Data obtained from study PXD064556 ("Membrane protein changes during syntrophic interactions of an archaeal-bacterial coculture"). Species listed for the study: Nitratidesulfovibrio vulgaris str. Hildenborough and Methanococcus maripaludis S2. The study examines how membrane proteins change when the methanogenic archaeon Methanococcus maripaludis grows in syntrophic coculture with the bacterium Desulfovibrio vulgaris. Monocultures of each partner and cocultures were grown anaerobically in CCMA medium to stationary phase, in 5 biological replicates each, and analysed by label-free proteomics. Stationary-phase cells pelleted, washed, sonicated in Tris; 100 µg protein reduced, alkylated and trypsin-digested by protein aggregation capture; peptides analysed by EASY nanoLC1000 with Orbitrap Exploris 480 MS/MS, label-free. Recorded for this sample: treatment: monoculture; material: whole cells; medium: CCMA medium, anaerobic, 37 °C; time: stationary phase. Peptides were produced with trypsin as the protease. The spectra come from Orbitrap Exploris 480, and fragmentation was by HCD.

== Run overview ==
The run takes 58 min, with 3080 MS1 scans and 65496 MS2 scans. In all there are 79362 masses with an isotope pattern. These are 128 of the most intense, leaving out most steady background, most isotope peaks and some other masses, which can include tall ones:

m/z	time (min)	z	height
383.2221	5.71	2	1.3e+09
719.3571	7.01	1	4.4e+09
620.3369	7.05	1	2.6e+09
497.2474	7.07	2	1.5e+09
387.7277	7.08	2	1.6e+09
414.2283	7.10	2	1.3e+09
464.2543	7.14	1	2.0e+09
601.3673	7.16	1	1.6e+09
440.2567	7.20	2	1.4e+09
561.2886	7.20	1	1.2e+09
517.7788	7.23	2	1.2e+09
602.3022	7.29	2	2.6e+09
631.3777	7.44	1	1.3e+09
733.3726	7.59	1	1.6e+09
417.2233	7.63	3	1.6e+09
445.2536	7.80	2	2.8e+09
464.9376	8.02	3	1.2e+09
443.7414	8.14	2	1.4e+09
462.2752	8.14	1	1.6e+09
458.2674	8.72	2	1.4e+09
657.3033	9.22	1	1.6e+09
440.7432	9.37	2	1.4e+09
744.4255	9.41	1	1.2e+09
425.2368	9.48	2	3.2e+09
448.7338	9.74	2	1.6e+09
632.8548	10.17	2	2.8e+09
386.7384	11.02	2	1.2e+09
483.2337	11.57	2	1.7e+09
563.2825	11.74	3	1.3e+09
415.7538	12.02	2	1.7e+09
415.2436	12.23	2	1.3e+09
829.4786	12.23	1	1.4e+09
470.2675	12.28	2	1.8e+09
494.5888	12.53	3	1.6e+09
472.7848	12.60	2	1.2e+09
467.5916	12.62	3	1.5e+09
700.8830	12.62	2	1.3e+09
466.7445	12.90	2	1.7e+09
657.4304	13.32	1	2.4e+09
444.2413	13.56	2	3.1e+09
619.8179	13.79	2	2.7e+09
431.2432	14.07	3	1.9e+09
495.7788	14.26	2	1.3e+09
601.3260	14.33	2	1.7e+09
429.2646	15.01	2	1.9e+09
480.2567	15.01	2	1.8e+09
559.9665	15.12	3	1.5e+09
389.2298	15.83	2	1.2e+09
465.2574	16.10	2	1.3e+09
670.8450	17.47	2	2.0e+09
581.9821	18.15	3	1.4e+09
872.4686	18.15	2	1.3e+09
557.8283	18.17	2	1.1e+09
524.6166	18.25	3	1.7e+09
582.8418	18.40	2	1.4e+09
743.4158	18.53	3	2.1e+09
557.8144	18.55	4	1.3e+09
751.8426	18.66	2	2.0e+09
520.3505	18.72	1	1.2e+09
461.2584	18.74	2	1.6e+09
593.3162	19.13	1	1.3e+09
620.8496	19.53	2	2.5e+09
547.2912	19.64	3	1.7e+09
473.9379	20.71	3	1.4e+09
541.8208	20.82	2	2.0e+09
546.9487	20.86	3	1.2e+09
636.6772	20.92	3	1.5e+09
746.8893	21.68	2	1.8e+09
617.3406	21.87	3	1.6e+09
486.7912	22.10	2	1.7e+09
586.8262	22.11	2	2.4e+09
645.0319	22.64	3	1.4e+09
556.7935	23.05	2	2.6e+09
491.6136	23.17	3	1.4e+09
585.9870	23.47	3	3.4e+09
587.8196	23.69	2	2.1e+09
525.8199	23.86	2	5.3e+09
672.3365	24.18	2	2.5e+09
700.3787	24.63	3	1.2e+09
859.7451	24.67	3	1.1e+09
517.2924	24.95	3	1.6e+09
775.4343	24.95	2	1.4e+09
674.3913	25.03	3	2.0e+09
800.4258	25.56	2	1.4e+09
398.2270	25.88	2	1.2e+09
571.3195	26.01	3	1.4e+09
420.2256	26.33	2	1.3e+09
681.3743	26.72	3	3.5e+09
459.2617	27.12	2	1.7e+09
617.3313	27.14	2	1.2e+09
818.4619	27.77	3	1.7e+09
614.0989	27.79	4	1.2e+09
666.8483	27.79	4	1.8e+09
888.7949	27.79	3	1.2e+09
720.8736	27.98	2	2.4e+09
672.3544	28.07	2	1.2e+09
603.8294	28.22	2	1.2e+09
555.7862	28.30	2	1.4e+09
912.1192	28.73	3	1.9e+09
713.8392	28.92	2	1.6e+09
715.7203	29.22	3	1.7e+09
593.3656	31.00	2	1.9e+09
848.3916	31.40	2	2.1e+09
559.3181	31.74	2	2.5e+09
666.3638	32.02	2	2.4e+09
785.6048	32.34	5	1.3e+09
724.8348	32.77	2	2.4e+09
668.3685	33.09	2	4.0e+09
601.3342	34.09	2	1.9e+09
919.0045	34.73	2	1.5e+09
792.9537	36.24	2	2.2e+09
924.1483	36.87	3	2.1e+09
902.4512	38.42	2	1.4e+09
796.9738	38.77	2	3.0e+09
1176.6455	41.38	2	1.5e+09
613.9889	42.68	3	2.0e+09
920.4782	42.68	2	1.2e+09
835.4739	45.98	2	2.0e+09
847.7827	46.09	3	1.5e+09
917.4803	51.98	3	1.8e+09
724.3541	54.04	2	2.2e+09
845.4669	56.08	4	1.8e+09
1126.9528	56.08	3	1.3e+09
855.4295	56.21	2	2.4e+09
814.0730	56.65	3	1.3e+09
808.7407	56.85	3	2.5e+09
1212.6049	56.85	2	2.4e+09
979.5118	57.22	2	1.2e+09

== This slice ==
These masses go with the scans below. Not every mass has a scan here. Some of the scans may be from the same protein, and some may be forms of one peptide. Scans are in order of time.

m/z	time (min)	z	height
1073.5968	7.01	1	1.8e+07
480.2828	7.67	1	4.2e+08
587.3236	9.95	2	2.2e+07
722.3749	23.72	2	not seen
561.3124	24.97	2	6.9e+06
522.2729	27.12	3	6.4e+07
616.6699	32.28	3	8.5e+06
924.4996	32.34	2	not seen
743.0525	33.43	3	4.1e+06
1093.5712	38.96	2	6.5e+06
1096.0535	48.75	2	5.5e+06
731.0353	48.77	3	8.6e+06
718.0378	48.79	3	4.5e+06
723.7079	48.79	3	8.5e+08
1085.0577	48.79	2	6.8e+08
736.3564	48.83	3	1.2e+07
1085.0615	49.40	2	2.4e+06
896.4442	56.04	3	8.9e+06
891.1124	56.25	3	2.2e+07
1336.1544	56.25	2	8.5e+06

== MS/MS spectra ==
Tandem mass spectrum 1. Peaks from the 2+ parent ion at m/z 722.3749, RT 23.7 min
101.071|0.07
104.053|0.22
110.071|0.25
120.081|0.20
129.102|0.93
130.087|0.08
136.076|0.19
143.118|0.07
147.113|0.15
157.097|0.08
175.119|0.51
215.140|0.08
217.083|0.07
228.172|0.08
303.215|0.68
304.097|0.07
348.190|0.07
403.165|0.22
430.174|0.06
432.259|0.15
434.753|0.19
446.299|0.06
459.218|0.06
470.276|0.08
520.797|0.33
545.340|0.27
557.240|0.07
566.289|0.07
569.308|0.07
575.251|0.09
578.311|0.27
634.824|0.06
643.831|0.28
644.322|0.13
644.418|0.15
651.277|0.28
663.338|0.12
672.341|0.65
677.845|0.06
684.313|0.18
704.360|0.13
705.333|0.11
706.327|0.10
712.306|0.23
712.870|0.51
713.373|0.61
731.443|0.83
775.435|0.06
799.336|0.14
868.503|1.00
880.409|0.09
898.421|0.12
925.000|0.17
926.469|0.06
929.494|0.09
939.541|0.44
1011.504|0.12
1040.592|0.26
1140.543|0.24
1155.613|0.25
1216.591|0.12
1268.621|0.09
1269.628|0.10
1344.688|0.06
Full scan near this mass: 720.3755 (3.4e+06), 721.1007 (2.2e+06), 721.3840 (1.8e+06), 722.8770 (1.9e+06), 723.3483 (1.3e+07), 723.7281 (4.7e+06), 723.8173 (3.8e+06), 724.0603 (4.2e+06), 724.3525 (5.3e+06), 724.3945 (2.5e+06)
Peptide call: not identified

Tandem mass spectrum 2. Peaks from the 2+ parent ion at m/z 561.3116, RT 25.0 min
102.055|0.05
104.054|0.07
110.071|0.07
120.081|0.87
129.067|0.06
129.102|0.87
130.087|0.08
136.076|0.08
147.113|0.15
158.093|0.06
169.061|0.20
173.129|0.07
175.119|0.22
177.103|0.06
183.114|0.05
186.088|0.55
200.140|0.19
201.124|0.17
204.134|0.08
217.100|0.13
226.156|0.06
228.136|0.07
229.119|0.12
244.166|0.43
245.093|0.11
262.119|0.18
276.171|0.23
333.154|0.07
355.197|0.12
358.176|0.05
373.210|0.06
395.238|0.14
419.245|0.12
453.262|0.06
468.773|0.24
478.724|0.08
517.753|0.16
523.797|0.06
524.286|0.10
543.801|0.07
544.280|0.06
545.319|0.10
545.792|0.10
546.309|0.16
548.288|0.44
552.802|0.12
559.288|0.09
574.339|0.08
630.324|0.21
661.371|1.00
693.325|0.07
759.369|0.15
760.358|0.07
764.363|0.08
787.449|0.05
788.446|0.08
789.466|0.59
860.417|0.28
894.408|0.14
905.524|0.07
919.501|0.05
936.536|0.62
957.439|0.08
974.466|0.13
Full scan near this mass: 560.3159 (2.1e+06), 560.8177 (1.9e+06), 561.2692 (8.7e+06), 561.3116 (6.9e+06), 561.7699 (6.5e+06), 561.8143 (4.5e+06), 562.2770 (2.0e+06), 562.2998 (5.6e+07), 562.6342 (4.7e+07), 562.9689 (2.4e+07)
Peptide call: GQFKIEMIR (prob. 0.99)
From: H(2)/formate:CoB-CoM heterodisulfide,ferredoxin reductase subunit A (hdrA, Q6LWL2)
Peak identities:
mz,ion
175.119,y1
419.245,y3
548.288,y4
661.371,y5
789.466,y6
395.238,y6(2+)
936.536,y7
468.773,y7(2+)
186.088,b2
333.154,b3
574.339,b5
919.501,y7-NH3
523.797,y8-H2O(2+)
524.286,y8-NH3(2+)
169.061,b2-NH3
158.093,a2
552.802,p-NH3(2+)
276.171,int(FK)
102.055,immonium E
104.054,immonium M
120.081,immonium F

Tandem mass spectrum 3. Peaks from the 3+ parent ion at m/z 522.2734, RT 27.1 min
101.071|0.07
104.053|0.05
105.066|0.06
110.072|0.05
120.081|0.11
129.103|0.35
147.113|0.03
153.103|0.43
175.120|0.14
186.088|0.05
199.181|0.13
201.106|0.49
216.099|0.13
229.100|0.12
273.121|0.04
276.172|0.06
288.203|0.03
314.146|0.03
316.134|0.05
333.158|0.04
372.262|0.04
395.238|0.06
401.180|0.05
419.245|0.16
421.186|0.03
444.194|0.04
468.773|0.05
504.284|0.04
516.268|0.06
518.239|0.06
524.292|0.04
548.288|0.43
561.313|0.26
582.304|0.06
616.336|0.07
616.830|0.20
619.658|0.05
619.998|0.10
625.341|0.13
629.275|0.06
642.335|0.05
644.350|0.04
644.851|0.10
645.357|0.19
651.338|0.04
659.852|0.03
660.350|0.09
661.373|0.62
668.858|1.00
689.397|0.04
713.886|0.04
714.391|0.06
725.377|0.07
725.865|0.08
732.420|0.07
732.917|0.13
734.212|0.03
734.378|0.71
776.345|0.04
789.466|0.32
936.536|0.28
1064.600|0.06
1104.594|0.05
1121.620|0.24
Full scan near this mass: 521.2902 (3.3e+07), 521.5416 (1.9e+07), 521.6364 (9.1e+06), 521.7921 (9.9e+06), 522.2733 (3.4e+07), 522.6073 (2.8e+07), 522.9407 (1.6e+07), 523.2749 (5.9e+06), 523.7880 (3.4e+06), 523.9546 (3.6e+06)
Relative to scan 2, the neutral mass is about 443.19 Da heavier. Recurring here: scan 2's y1, y3, y4, y5, y6, y6(2+), y7 and y7(2+). Moved by the same mass: that scan's b2 to 629.275 (b6 here), b3 to 776.345 (b7 here).
Peptide call: PMSQGQFKIEMIR (prob. 0.99)
From: H(2)/formate:CoB-CoM heterodisulfide,ferredoxin reductase subunit A (hdrA, Q6LWL2)
Peak identities:
mz,ion
175.120,y1
288.203,y2
419.245,y3
548.288,y4
661.373,y5
789.466,y6
395.238,y6(2+)
936.536,y7
468.773,y7(2+)
1064.600,y8
1121.620,y9
561.313,y9(2+)
625.341,y10(2+)
668.858,y11(2+)
734.378,y12(2+)
229.100,b2
316.134,b3
444.194,b4
629.275,b6
776.345,b7
644.350,y5-NH3
524.292,y8-NH3(2+)
1104.594,y9-NH3
616.336,y10-H2O(2+)
616.830,y10-NH3(2+)
659.852,y11-H2O(2+)
660.350,y11-NH3(2+)
725.377,y12-H2O(2+)
725.865,y12-NH3(2+)
201.106,a2
516.268,p-H2O(3+)
186.088,int(QG)
216.099,int(SQ)
273.121,int(SQG)
276.172,int(FK)
314.146,int(QGQ)
333.158,int(GQF)
401.180,int(SQGQ)
101.071,immonium Q
104.053,immonium M
120.081,immonium F

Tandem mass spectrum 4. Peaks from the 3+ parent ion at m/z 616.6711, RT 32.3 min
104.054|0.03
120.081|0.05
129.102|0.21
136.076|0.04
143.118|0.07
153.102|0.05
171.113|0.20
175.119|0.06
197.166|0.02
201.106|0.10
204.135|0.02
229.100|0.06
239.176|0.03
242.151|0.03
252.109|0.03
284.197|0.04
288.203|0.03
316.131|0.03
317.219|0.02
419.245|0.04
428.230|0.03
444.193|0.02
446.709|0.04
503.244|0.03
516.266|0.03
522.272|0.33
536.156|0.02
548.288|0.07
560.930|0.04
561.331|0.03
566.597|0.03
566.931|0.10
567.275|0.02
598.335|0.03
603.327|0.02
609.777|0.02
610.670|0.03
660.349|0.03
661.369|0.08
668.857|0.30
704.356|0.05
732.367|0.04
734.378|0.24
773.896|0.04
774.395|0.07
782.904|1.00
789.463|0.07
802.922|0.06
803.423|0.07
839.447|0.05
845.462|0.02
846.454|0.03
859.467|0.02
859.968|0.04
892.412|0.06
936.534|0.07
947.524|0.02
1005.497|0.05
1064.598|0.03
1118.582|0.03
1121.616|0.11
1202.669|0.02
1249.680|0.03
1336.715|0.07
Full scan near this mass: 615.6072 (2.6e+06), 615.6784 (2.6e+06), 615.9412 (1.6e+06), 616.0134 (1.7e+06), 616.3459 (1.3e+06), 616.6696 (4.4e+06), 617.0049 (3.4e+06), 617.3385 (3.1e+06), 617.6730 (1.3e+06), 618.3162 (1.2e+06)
Relative to scan 3, this peptide measures about 283.19 Da heavier. The peaks in common include that scan's y4, y5, y6, y7, y8, y9, y11(2+) and y12(2+).
Peptide call: VAIPMSQGQFKIEMIR (prob. 0.99)
From: H(2)/formate:CoB-CoM heterodisulfide,ferredoxin reductase subunit A (hdrA, Q6LWL2)
Peak identities:
mz,ion
175.119,y1
288.203,y2
419.245,y3
548.288,y4
661.369,y5
789.463,y6
936.534,y7
1064.598,y8
1121.616,y9
1249.680,y10
1336.715,y11
668.857,y11(2+)
734.378,y12(2+)
782.904,y13(2+)
522.272,y13(3+)
839.447,y14(2+)
171.113,b2
284.197,b3
660.349,y11-NH3(2+)
773.896,y13-H2O(2+)
774.395,y13-NH3(2+)
153.102,b2-H2O
143.118,a2
610.670,p-H2O(3+)
201.106,int(PM-CO)
229.100,int(PM)
316.131,int(PMS)
444.193,int(PMSQ)
104.054,immonium M
120.081,immonium F

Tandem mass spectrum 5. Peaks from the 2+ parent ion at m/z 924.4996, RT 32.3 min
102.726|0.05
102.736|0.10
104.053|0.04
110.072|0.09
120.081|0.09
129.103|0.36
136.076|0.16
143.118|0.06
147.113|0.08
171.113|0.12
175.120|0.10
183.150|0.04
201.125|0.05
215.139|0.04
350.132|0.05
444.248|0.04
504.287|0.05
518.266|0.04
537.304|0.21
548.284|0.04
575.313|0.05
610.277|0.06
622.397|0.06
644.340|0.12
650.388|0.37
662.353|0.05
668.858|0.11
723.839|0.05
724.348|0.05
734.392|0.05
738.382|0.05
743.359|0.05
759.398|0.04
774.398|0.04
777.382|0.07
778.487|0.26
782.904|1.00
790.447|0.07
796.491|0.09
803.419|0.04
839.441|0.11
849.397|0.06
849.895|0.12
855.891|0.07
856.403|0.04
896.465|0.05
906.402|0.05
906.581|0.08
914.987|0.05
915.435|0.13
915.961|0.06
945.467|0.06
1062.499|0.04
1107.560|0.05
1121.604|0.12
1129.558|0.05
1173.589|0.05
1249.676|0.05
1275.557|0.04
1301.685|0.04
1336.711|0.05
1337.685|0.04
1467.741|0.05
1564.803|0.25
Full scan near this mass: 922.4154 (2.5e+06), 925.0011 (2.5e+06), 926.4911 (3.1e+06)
The same neutral mass as scan 4, in a different charge state and at about the same time. The peaks in common include that scan's b2, y1, y4, y10, y11, y11(2+), y13(2+) and y14(2+).
Peptide call: VAIPMSQGQFKIEMIR (prob. 0.99)
From: H(2)/formate:CoB-CoM heterodisulfide,ferredoxin reductase subunit A (hdrA, Q6LWL2)
Peak identities:
mz,ion
175.120,y1
548.284,y4
1249.676,y10
1336.711,y11
668.858,y11(2+)
1467.741,y12
1564.803,y13
782.904,y13(2+)
839.441,y14(2+)
171.113,b2
644.340,y5-NH3
774.398,y13-NH3(2+)
143.118,a2
104.053,immonium M
120.081,immonium F

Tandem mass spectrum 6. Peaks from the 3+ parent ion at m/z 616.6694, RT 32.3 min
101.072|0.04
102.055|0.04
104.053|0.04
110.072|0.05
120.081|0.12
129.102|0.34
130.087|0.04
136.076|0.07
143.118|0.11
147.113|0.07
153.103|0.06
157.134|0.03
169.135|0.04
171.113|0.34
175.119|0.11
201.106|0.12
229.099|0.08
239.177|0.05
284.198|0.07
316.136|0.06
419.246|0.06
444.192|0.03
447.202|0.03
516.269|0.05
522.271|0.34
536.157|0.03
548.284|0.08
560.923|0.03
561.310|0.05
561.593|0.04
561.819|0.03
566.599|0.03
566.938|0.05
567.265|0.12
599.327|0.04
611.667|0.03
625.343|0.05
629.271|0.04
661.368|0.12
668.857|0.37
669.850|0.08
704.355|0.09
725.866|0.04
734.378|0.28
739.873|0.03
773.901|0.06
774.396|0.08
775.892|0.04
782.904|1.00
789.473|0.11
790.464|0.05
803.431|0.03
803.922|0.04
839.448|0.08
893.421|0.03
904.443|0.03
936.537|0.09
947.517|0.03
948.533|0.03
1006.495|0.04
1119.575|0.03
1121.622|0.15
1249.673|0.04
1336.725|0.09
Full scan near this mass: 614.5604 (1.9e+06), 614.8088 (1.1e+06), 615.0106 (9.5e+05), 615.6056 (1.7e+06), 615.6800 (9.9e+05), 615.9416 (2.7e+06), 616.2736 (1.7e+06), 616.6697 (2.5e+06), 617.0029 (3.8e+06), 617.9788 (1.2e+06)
The same neutral mass as scan 5, at another charge and at about the same time. Shared peaks include scan 5's b2, y1, y4, y10, y11, y11(2+), y13(2+) and y14(2+).
Peptide call: VAIPMSQGQFKIEMIR (prob. 0.99)
From: H(2)/formate:CoB-CoM heterodisulfide,ferredoxin reductase subunit A (hdrA, Q6LWL2)
Peak identities:
mz,ion
175.119,y1
419.246,y3
548.284,y4
661.368,y5
789.473,y6
936.537,y7
1121.622,y9
561.310,y9(2+)
1249.673,y10
625.343,y10(2+)
1336.725,y11
668.857,y11(2+)
734.378,y12(2+)
782.904,y13(2+)
522.271,y13(3+)
839.448,y14(2+)
171.113,b2
284.198,b3
599.327,b6
725.866,y12-NH3(2+)
773.901,y13-H2O(2+)
774.396,y13-NH3(2+)
153.103,b2-H2O
143.118,a2
201.106,int(PM-CO)
229.099,int(PM)
316.136,int(PMS)
444.192,int(PMSQ)
629.271,int(PMSQGQ)
101.072,immonium Q
102.055,immonium E
104.053,immonium M
120.081,immonium F

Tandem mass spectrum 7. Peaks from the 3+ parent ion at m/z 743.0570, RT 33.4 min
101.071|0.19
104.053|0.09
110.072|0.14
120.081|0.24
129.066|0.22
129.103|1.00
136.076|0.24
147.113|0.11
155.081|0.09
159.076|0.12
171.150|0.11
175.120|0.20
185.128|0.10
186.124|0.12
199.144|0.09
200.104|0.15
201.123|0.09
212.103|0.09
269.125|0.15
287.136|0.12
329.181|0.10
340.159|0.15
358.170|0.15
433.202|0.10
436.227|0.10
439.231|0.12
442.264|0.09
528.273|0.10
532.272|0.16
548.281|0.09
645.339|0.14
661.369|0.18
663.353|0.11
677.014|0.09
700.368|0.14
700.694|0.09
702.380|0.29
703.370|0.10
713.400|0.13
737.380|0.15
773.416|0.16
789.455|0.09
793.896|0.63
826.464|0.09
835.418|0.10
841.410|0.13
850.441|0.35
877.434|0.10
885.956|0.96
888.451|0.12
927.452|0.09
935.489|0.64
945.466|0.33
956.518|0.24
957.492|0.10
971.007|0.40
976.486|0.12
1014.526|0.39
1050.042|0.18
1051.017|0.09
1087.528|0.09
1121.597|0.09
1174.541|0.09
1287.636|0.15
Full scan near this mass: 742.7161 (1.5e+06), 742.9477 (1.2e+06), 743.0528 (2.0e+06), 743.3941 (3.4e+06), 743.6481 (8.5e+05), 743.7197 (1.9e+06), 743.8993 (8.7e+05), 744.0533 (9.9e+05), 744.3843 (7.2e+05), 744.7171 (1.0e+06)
Peptide call: no reliable match

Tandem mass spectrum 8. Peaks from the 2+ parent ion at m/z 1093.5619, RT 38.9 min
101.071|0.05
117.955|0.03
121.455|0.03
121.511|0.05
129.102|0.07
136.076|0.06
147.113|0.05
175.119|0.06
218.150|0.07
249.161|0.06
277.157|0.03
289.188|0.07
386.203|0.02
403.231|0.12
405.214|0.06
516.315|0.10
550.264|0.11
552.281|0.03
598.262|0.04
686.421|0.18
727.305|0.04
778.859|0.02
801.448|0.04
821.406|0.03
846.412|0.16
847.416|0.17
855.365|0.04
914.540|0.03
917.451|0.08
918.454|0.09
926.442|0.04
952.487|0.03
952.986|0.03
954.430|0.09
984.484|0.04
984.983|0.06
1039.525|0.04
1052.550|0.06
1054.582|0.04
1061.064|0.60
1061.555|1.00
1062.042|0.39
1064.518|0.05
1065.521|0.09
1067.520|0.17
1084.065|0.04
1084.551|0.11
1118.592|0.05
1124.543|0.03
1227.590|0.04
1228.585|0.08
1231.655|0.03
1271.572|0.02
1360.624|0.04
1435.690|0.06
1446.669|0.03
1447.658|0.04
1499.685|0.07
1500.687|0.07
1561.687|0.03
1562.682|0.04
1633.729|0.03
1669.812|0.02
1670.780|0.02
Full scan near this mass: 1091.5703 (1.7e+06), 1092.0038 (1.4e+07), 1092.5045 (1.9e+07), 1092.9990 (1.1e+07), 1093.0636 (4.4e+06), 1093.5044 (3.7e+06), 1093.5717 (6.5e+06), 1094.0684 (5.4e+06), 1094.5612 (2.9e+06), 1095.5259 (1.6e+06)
Peptide call: YYRDEQVIGM[Oxidation]IDGILNAAK selected as M+1 (prob. 0.99)
From: H(2)/formate:CoB-CoM heterodisulfide,ferredoxin reductase subunit A (hdrA, Q6LWL2)
Peak identities:
mz,ion
147.113,y1
218.150,y2
289.188,y3
403.231,y4
516.315,y5
686.421,y7
801.448,y8
914.540,y9
1118.592,y11
598.262,b4
727.305,b5
855.365,b6
954.430,b7
1067.520,b8
1124.543,b9
1271.572,b10
1499.685,b12
778.859,b13(2+)
984.484,b17(2+)
129.102,y1-H2O
386.203,y4-NH3
1435.690,b12-CH4SO
926.442,a7
1039.525,a8
1084.551,p-NH3(2+)
101.071,immonium Q
136.076,immonium Y
984.983,b17(2+)+i
1500.687,b12+i

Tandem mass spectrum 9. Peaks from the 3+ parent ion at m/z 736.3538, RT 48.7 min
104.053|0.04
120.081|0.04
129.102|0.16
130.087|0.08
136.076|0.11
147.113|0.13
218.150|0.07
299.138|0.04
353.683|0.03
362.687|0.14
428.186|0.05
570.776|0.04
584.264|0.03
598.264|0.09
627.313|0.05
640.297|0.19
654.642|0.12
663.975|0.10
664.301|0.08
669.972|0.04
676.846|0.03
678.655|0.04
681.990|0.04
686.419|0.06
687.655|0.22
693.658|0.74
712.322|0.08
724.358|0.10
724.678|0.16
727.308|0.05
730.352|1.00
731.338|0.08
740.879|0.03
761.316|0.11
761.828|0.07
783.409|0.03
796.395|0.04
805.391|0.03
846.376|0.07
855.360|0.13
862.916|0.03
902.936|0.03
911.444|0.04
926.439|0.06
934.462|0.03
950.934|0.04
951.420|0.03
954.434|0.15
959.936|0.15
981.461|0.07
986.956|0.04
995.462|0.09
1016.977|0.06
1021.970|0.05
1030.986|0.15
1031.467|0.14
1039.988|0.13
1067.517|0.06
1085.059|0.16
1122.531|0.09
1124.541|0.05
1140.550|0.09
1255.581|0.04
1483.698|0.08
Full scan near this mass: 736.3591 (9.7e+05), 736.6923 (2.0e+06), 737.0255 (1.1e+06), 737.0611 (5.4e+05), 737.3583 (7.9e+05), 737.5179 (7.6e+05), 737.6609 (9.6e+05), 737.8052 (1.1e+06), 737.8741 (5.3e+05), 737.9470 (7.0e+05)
Peptide call: YYRDEQVIGMIDGILNAAK plus a calcium ion in place of two protons (+37.947 Da), site not determined (prob. 0.90)
From: H(2)/formate:CoB-CoM heterodisulfide,ferredoxin reductase subunit A (hdrA, Q6LWL2)
Peak identities:
mz,ion
147.113,y1
218.150,y2
686.419,y7
1140.550,y11
570.776,y11(2+)
627.313,y12(2+)
676.846,y13(2+)
740.879,y14(2+)
805.391,y15(2+)
862.916,y16(2+)
598.264,b4
727.308,b5
855.360,b6
428.186,b6(2+)
954.434,b7
1067.517,b8
1124.541,b9
1255.581,b10
761.316,b12(2+)
846.376,b14(2+)
959.936,b16(2+)
995.462,b17(2+)
1030.986,b18(2+)
129.102,y1-H2O
130.087,y1-NH3
934.462,y9-H2O
1122.531,y11-H2O
796.395,y15-H2O(2+)
950.934,b16-H2O(2+)
951.420,b16-NH3(2+)
986.956,b17-NH3(2+)
1021.970,b18-H2O(2+)
299.138,a2
926.439,a7
730.352,p-H2O(3+)
104.053,immonium M
136.076,immonium Y

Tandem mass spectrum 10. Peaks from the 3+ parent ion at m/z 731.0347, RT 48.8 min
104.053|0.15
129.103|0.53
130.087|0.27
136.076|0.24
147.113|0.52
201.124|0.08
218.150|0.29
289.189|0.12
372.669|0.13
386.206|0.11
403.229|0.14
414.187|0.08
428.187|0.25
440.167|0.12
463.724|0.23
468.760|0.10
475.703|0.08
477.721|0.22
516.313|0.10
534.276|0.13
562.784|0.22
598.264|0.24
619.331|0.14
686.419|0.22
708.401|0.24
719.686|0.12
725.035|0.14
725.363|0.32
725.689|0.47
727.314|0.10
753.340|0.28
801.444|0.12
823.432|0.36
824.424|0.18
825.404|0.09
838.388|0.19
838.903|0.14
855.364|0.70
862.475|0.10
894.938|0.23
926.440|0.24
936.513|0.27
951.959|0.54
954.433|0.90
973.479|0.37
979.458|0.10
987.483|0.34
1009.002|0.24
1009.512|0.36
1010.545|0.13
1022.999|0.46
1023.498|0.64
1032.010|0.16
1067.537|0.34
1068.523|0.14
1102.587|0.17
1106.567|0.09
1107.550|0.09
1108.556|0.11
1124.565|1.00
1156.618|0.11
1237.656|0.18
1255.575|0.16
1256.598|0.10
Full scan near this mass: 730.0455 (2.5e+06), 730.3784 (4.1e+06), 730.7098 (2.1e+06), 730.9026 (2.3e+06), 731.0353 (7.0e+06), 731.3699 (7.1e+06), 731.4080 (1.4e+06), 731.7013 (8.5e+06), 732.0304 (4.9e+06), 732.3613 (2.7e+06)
Relative to scan 9, the neutral mass is about 15.96 Da lighter. The peaks in common include that scan's b6, b6(2+), b7, b8, b10, y1, y2 and y7. Shifted by that mass, divided by the ion's charge: scan 9's b12(2+) to 753.340, b14(2+) to 838.388, b16(2+) to 951.959, b17(2+) to 987.483, b18(2+) to 1022.999.
Peptide call: YYRDEQVIGMIDGILNAAK with a sodium ion in place of a proton (+21.982 Da) (unlocalised) (prob. 0.90)
From: H(2)/formate:CoB-CoM heterodisulfide,ferredoxin reductase subunit A (hdrA, Q6LWL2)
Peak identities:
mz,ion
147.113,y1
218.150,y2
289.189,y3
403.229,y4
516.313,y5
686.419,y7
823.432,y8
936.513,y9
468.760,y9(2+)
534.276,y10(2+)
1124.565,y11
562.784,y11(2+)
1237.656,y12
619.331,y12(2+)
598.264,b4
727.314,b5
855.364,b6
428.187,b6(2+)
954.433,b7
477.721,b7(2+)
1067.537,b8
1255.575,b10
753.340,b12(2+)
838.388,b14(2+)
894.938,b15(2+)
951.959,b16(2+)
987.483,b17(2+)
1022.999,b18(2+)
129.103,y1-H2O
130.087,y1-NH3
201.124,y2-NH3
386.206,y4-NH3
1106.567,y11-H2O
1107.550,y11-NH3
926.440,a7
725.035,p-H2O(3+)
725.363,p-NH3(3+)
104.053,immonium M
136.076,immonium Y
1023.498,b18(2+)+i
1108.556,y11-NH3+i

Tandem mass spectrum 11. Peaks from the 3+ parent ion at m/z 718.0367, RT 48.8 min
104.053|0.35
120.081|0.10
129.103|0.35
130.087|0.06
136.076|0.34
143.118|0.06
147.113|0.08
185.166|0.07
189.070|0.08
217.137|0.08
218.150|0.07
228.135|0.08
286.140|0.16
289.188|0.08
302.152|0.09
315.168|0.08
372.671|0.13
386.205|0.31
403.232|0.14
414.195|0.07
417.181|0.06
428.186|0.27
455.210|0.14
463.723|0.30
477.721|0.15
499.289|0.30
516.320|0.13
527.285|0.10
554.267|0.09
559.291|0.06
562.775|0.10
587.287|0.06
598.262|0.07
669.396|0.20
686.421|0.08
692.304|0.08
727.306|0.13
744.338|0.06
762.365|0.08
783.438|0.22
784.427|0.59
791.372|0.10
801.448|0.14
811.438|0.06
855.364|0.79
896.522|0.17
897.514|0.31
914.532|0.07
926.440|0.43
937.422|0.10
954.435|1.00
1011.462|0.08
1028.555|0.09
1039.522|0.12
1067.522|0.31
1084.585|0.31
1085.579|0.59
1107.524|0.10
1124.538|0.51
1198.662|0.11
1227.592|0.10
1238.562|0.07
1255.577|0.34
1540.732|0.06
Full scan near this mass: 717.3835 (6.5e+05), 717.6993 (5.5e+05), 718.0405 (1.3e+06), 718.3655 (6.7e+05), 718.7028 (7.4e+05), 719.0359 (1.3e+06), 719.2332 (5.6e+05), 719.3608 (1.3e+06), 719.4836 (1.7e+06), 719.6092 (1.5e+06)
Peptide call: no confident match

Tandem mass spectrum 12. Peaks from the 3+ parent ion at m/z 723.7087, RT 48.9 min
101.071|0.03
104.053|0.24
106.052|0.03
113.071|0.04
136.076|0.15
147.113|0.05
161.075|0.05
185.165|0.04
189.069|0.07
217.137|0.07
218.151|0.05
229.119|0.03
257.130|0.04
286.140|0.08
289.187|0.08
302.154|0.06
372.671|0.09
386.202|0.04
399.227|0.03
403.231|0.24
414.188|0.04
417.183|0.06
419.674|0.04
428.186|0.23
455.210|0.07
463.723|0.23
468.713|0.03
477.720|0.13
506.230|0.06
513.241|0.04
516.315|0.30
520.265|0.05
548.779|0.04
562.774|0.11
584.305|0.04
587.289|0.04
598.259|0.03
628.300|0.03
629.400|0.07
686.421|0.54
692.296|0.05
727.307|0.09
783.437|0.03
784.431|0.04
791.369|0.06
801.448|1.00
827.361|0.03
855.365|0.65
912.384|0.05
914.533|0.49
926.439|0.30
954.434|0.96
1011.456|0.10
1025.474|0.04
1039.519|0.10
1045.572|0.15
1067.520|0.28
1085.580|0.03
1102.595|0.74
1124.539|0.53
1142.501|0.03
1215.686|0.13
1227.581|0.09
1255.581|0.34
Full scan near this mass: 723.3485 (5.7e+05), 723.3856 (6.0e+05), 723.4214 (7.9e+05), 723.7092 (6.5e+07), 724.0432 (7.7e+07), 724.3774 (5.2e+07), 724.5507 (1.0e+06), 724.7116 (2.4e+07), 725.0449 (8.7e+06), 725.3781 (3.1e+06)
Compared with scan 10, this peptide measures about 21.98 Da lighter. The peaks in common include that scan's b8, b10, y1, y2, y3, y4, y5 and y7. Shifted by that mass: that scan's y8 to 801.448, y9 to 914.533, y11 to 1102.595, y12 to 1215.686.
Peptide call: YYRDEQVIGMIDGILNAAK (prob. 0.99)
From: H(2)/formate:CoB-CoM heterodisulfide,ferredoxin reductase subunit A (hdrA, Q6LWL2)
Peak identities:
mz,ion
147.113,y1
218.151,y2
289.187,y3
403.231,y4
516.315,y5
629.400,y6
686.421,y7
801.448,y8
914.533,y9
1045.572,y10
1102.595,y11
1215.686,y12
598.259,b4
727.307,b5
855.365,b6
428.186,b6(2+)
954.434,b7
477.720,b7(2+)
1067.520,b8
1124.539,b9
562.774,b9(2+)
1255.581,b10
386.202,y4-NH3
783.437,y8-H2O
419.674,b6-NH3(2+)
468.713,b7-H2O(2+)
926.439,a7
1039.519,a8
1227.581,a10
161.075,int(GM-CO)
189.069,int(GM)
229.119,int(ID)
286.140,int(IDG)
302.154,int(IGM)
399.227,int(IDGI)
417.183,int(GMID)
101.071,immonium Q
104.053,immonium M
136.076,immonium Y

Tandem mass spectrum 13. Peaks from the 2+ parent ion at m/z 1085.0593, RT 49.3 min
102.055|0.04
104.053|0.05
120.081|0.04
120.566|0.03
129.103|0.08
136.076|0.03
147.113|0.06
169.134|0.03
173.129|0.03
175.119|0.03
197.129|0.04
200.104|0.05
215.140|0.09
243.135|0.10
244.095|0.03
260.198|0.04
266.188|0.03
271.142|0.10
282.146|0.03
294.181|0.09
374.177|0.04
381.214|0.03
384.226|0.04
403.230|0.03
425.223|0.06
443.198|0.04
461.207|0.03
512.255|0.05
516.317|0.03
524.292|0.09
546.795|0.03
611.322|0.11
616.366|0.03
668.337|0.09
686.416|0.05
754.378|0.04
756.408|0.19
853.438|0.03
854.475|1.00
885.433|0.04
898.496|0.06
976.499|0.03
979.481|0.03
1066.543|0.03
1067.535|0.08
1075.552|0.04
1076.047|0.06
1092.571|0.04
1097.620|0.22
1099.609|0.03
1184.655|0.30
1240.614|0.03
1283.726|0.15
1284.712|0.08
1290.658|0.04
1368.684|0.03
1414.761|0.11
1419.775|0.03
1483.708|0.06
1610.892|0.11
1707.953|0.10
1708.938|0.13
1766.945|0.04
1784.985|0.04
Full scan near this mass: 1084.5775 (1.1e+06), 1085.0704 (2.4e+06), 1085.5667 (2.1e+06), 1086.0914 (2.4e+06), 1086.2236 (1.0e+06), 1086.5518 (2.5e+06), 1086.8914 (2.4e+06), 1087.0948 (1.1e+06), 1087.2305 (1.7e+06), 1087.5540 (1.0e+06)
Same neutral mass as scan 12, in a different charge state and at about the same time. The peaks in common include scan 12's b8, y1, y4, y5 and y7.
Peptide call: YYRDEQVIGMIDGILNAAK (prob. 0.90)
From: H(2)/formate:CoB-CoM heterodisulfide,ferredoxin reductase subunit A (hdrA, Q6LWL2)
Peak identities:
mz,ion
147.113,y1
403.230,y4
516.317,y5
686.416,y7
1067.535,b8
1368.684,b11
1483.708,b12
976.499,b17(2+)
129.103,y1-H2O
1076.047,p-H2O(2+)
102.055,immonium E
104.053,immonium M
136.076,immonium Y
Further peaks fit a co-eluting peptide: EIMSPPVMVSPEAALNELIK, charge 2, m/z 1084.58; its peaks: b2 243.135, y2 260.198, b3 374.177, b4 461.207, b8 885.433, y11 1184.655, y12 1283.726, y15 1610.892, y16 1707.953

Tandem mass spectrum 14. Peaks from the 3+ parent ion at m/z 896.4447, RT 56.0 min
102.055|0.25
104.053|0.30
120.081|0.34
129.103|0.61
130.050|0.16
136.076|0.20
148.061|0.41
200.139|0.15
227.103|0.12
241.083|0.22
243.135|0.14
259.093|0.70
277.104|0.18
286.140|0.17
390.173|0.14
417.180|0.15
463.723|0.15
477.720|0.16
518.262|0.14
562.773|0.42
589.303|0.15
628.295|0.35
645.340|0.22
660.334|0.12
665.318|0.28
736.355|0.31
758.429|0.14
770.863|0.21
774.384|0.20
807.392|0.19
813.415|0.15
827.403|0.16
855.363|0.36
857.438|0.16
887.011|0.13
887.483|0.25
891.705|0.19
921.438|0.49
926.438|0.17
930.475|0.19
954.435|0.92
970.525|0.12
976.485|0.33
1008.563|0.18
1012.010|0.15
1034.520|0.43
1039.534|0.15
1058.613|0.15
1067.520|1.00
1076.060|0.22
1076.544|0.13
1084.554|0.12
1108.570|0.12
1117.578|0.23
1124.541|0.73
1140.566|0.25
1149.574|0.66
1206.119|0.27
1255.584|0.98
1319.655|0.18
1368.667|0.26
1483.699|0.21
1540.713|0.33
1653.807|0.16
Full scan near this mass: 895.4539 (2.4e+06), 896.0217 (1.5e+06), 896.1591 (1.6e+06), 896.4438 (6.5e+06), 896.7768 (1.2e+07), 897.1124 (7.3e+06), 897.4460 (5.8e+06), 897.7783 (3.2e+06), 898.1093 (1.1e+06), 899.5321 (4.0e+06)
Compared with scan 12, the neutral mass is about 518.21 Da heavier. Recurring here: scan 12's b6, b7, b7(2+), b8, b9, b9(2+) and b10. Moved by the same mass: scan 12's y1 to 665.318 (y5 here), y2 to 736.355 (y6 here), y3 to 807.392 (y7 here), y4 to 921.438 (y8 here), y5 to 1034.520 (y9 here).
Peptide call: YYRDEQVIGMIDGILNAAKM[Oxidation]LEE (prob. 0.99)
From: H(2)/formate:CoB-CoM heterodisulfide,ferredoxin reductase subunit A (hdrA, Q6LWL2)
Peak identities:
mz,ion
148.061,y1
277.104,y2
665.318,y5
736.355,y6
807.392,y7
921.438,y8
1034.520,y9
1319.655,y12
660.334,y12(2+)
855.363,b6
954.435,b7
477.720,b7(2+)
1067.520,b8
1124.541,b9
562.773,b9(2+)
1255.584,b10
628.295,b10(2+)
1368.667,b11
1483.699,b12
1540.713,b13
770.863,b13(2+)
1653.807,b14
827.403,b14(2+)
976.485,b17(2+)
1012.010,b18(2+)
1076.060,b19(2+)
1149.574,b20(2+)
1206.119,b21(2+)
130.050,y1-H2O
259.093,y2-H2O
857.438,y8-CH4SO
970.525,y9-CH4SO
1140.566,b20-H2O(2+)
926.438,a7
200.139,int(AK)
243.135,int(LE)
286.140,int(IDG)
390.173,int(M[Oxidation]LE)
417.180,int(GMID)
518.262,int(KM[Oxidation]LE)
102.055,immonium E
104.053,immonium M
136.076,immonium Y

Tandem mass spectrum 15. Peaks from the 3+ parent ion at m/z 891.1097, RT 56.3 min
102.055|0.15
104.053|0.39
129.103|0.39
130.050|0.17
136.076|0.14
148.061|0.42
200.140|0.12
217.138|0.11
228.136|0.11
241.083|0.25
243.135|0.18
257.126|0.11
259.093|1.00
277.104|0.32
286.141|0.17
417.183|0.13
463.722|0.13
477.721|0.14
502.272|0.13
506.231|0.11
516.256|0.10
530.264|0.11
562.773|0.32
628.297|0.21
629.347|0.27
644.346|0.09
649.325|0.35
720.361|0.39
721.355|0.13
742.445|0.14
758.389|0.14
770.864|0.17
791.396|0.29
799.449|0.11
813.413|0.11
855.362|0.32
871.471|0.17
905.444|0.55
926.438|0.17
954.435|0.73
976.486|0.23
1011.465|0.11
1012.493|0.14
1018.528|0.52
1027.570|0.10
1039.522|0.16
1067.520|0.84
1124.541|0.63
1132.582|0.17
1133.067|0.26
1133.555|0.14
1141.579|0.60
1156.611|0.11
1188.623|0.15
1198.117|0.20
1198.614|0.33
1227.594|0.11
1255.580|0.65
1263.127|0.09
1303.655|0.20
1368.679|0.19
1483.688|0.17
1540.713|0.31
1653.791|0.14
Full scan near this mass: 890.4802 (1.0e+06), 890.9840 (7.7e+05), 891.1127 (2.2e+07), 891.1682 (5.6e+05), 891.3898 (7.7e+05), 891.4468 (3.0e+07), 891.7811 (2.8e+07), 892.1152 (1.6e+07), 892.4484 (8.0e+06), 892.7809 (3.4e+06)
Compared with scan 14, the neutral mass is about 16.01 Da lighter. The peaks in common include that scan's b10(2+), b12, b13, b13(2+), b14, b17(2+), y1 and y2. Moved by the same mass, divided by the ion's charge: scan 14's b20(2+) to 1141.579, b21(2+) to 1198.117, y5 to 649.325, y6 to 720.361, y7 to 791.396.
Peptide call: YYRDEQVIGMIDGILNAAKMLEE (prob. 0.99)
From: H(2)/formate:CoB-CoM heterodisulfide,ferredoxin reductase subunit A (hdrA, Q6LWL2)
Peak identities:
mz,ion
148.061,y1
277.104,y2
649.325,y5
720.361,y6
791.396,y7
905.444,y8
1018.528,y9
1188.623,y11
1303.655,y12
855.362,b6
954.435,b7
477.721,b7(2+)
1067.520,b8
1124.541,b9
562.773,b9(2+)
1255.580,b10
628.297,b10(2+)
1483.688,b12
1540.713,b13
770.864,b13(2+)
1653.791,b14
976.486,b17(2+)
1141.579,b20(2+)
1198.117,b21(2+)
130.050,y1-H2O
259.093,y2-H2O
1133.067,b20-NH3(2+)
926.438,a7
1039.522,a8
1227.594,a10
200.140,int(AK)
228.136,int(QV)
243.135,int(LE)
257.126,int(NAA)
286.141,int(IDG)
417.183,int(GMID)
502.272,int(KMLE)
102.055,immonium E
104.053,immonium M
136.076,immonium Y
1198.614,b21(2+)+i

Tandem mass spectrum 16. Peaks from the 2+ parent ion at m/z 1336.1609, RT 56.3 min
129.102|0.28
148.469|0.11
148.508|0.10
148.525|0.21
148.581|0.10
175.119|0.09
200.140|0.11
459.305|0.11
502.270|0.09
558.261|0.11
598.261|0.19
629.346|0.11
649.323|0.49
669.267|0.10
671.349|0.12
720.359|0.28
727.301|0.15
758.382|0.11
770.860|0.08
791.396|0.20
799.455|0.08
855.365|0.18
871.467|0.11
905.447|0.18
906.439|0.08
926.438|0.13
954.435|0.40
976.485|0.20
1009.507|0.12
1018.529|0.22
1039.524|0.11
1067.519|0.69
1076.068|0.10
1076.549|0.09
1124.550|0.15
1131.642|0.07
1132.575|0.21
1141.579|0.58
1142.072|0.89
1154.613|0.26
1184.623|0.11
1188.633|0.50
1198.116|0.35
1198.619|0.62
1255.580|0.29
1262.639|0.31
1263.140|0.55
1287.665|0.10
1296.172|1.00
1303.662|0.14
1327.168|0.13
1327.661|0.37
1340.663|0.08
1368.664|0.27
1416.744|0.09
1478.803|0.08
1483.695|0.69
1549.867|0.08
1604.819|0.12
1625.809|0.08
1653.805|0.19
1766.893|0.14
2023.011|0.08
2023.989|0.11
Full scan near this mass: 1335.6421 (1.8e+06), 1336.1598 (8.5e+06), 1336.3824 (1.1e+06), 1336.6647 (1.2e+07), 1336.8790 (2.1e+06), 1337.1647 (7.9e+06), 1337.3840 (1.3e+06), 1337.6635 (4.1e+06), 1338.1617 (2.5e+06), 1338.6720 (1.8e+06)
Same neutral mass as scan 15, at another charge and at about the same time. Shared peaks include scan 15's b21(2+), y5, y6, y7, y8, y9, y11 and y12.
Peptide call: YYRDEQVIGMIDGILNAAKMLEE (prob. 0.99)
From: H(2)/formate:CoB-CoM heterodisulfide,ferredoxin reductase subunit A (hdrA, Q6LWL2)
Peak identities:
mz,ion
649.323,y5
720.359,y6
791.396,y7
905.447,y8
1018.529,y9
1188.633,y11
1303.662,y12
1416.744,y13
1604.819,y15
598.261,b4
727.301,b5
855.365,b6
954.435,b7
1067.519,b8
1124.550,b9
1255.580,b10
1368.664,b11
1483.695,b12
770.860,b13(2+)
1653.805,b14
1766.893,b15
976.485,b17(2+)
2023.011,b18
1141.579,b20(2+)
1198.116,b21(2+)
1262.639,b22(2+)
1132.575,b20-H2O(2+)
926.438,a7
1039.524,a8
1340.663,a11
1625.809,a14
1327.168,p-H2O(2+)
1327.661,p-NH3(2+)
200.140,int(AK)
502.270,int(KMLE)
1142.072,b20(2+)+i
1198.619,b21(2+)+i
1263.140,b22(2+)+i

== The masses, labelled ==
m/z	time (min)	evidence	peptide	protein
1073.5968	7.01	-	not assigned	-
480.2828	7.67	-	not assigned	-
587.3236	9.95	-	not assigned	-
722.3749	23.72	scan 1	not assigned	-
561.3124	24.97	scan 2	GQFKIEMIR	hdrA
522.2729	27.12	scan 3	PMSQGQFKIEMIR	hdrA
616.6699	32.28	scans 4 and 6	VAIPMSQGQFKIEMIR	hdrA
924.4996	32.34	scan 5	VAIPMSQGQFKIEMIR	hdrA
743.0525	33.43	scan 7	not assigned	-
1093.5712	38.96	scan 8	YYRDEQVIGM[Oxidation]IDGILNAAK selected as M+1	hdrA
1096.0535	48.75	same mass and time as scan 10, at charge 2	YYRDEQVIGMIDGILNAAK plus a sodium ion in place of a proton (+21.982 Da), site not determined	hdrA
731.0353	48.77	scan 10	YYRDEQVIGMIDGILNAAK, carrying a sodium ion in place of a proton (+21.982 Da) at an undetermined site	hdrA
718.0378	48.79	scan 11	not assigned	-
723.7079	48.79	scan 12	YYRDEQVIGMIDGILNAAK	hdrA
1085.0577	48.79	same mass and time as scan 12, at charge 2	YYRDEQVIGMIDGILNAAK	hdrA
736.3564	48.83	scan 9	YYRDEQVIGMIDGILNAAK with a calcium ion in place of two protons (+37.947 Da); the site is not settled	hdrA
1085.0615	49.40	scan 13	YYRDEQVIGMIDGILNAAK	hdrA
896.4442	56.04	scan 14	YYRDEQVIGMIDGILNAAKM[Oxidation]LEE	hdrA
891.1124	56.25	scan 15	YYRDEQVIGMIDGILNAAKMLEE	hdrA
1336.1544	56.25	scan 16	YYRDEQVIGMIDGILNAAKMLEE	hdrA

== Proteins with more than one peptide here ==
- Scans 2, 3, 4, 5, 6, 8, 9, 10, 12, 13, 14, 15 and 16: 5 peptides of H(2)/formate:CoB-CoM heterodisulfide,ferredoxin reductase subunit A (hdrA, Q6LWL2). These scans cover residues 561-576 and 636-658 of its 658 residues.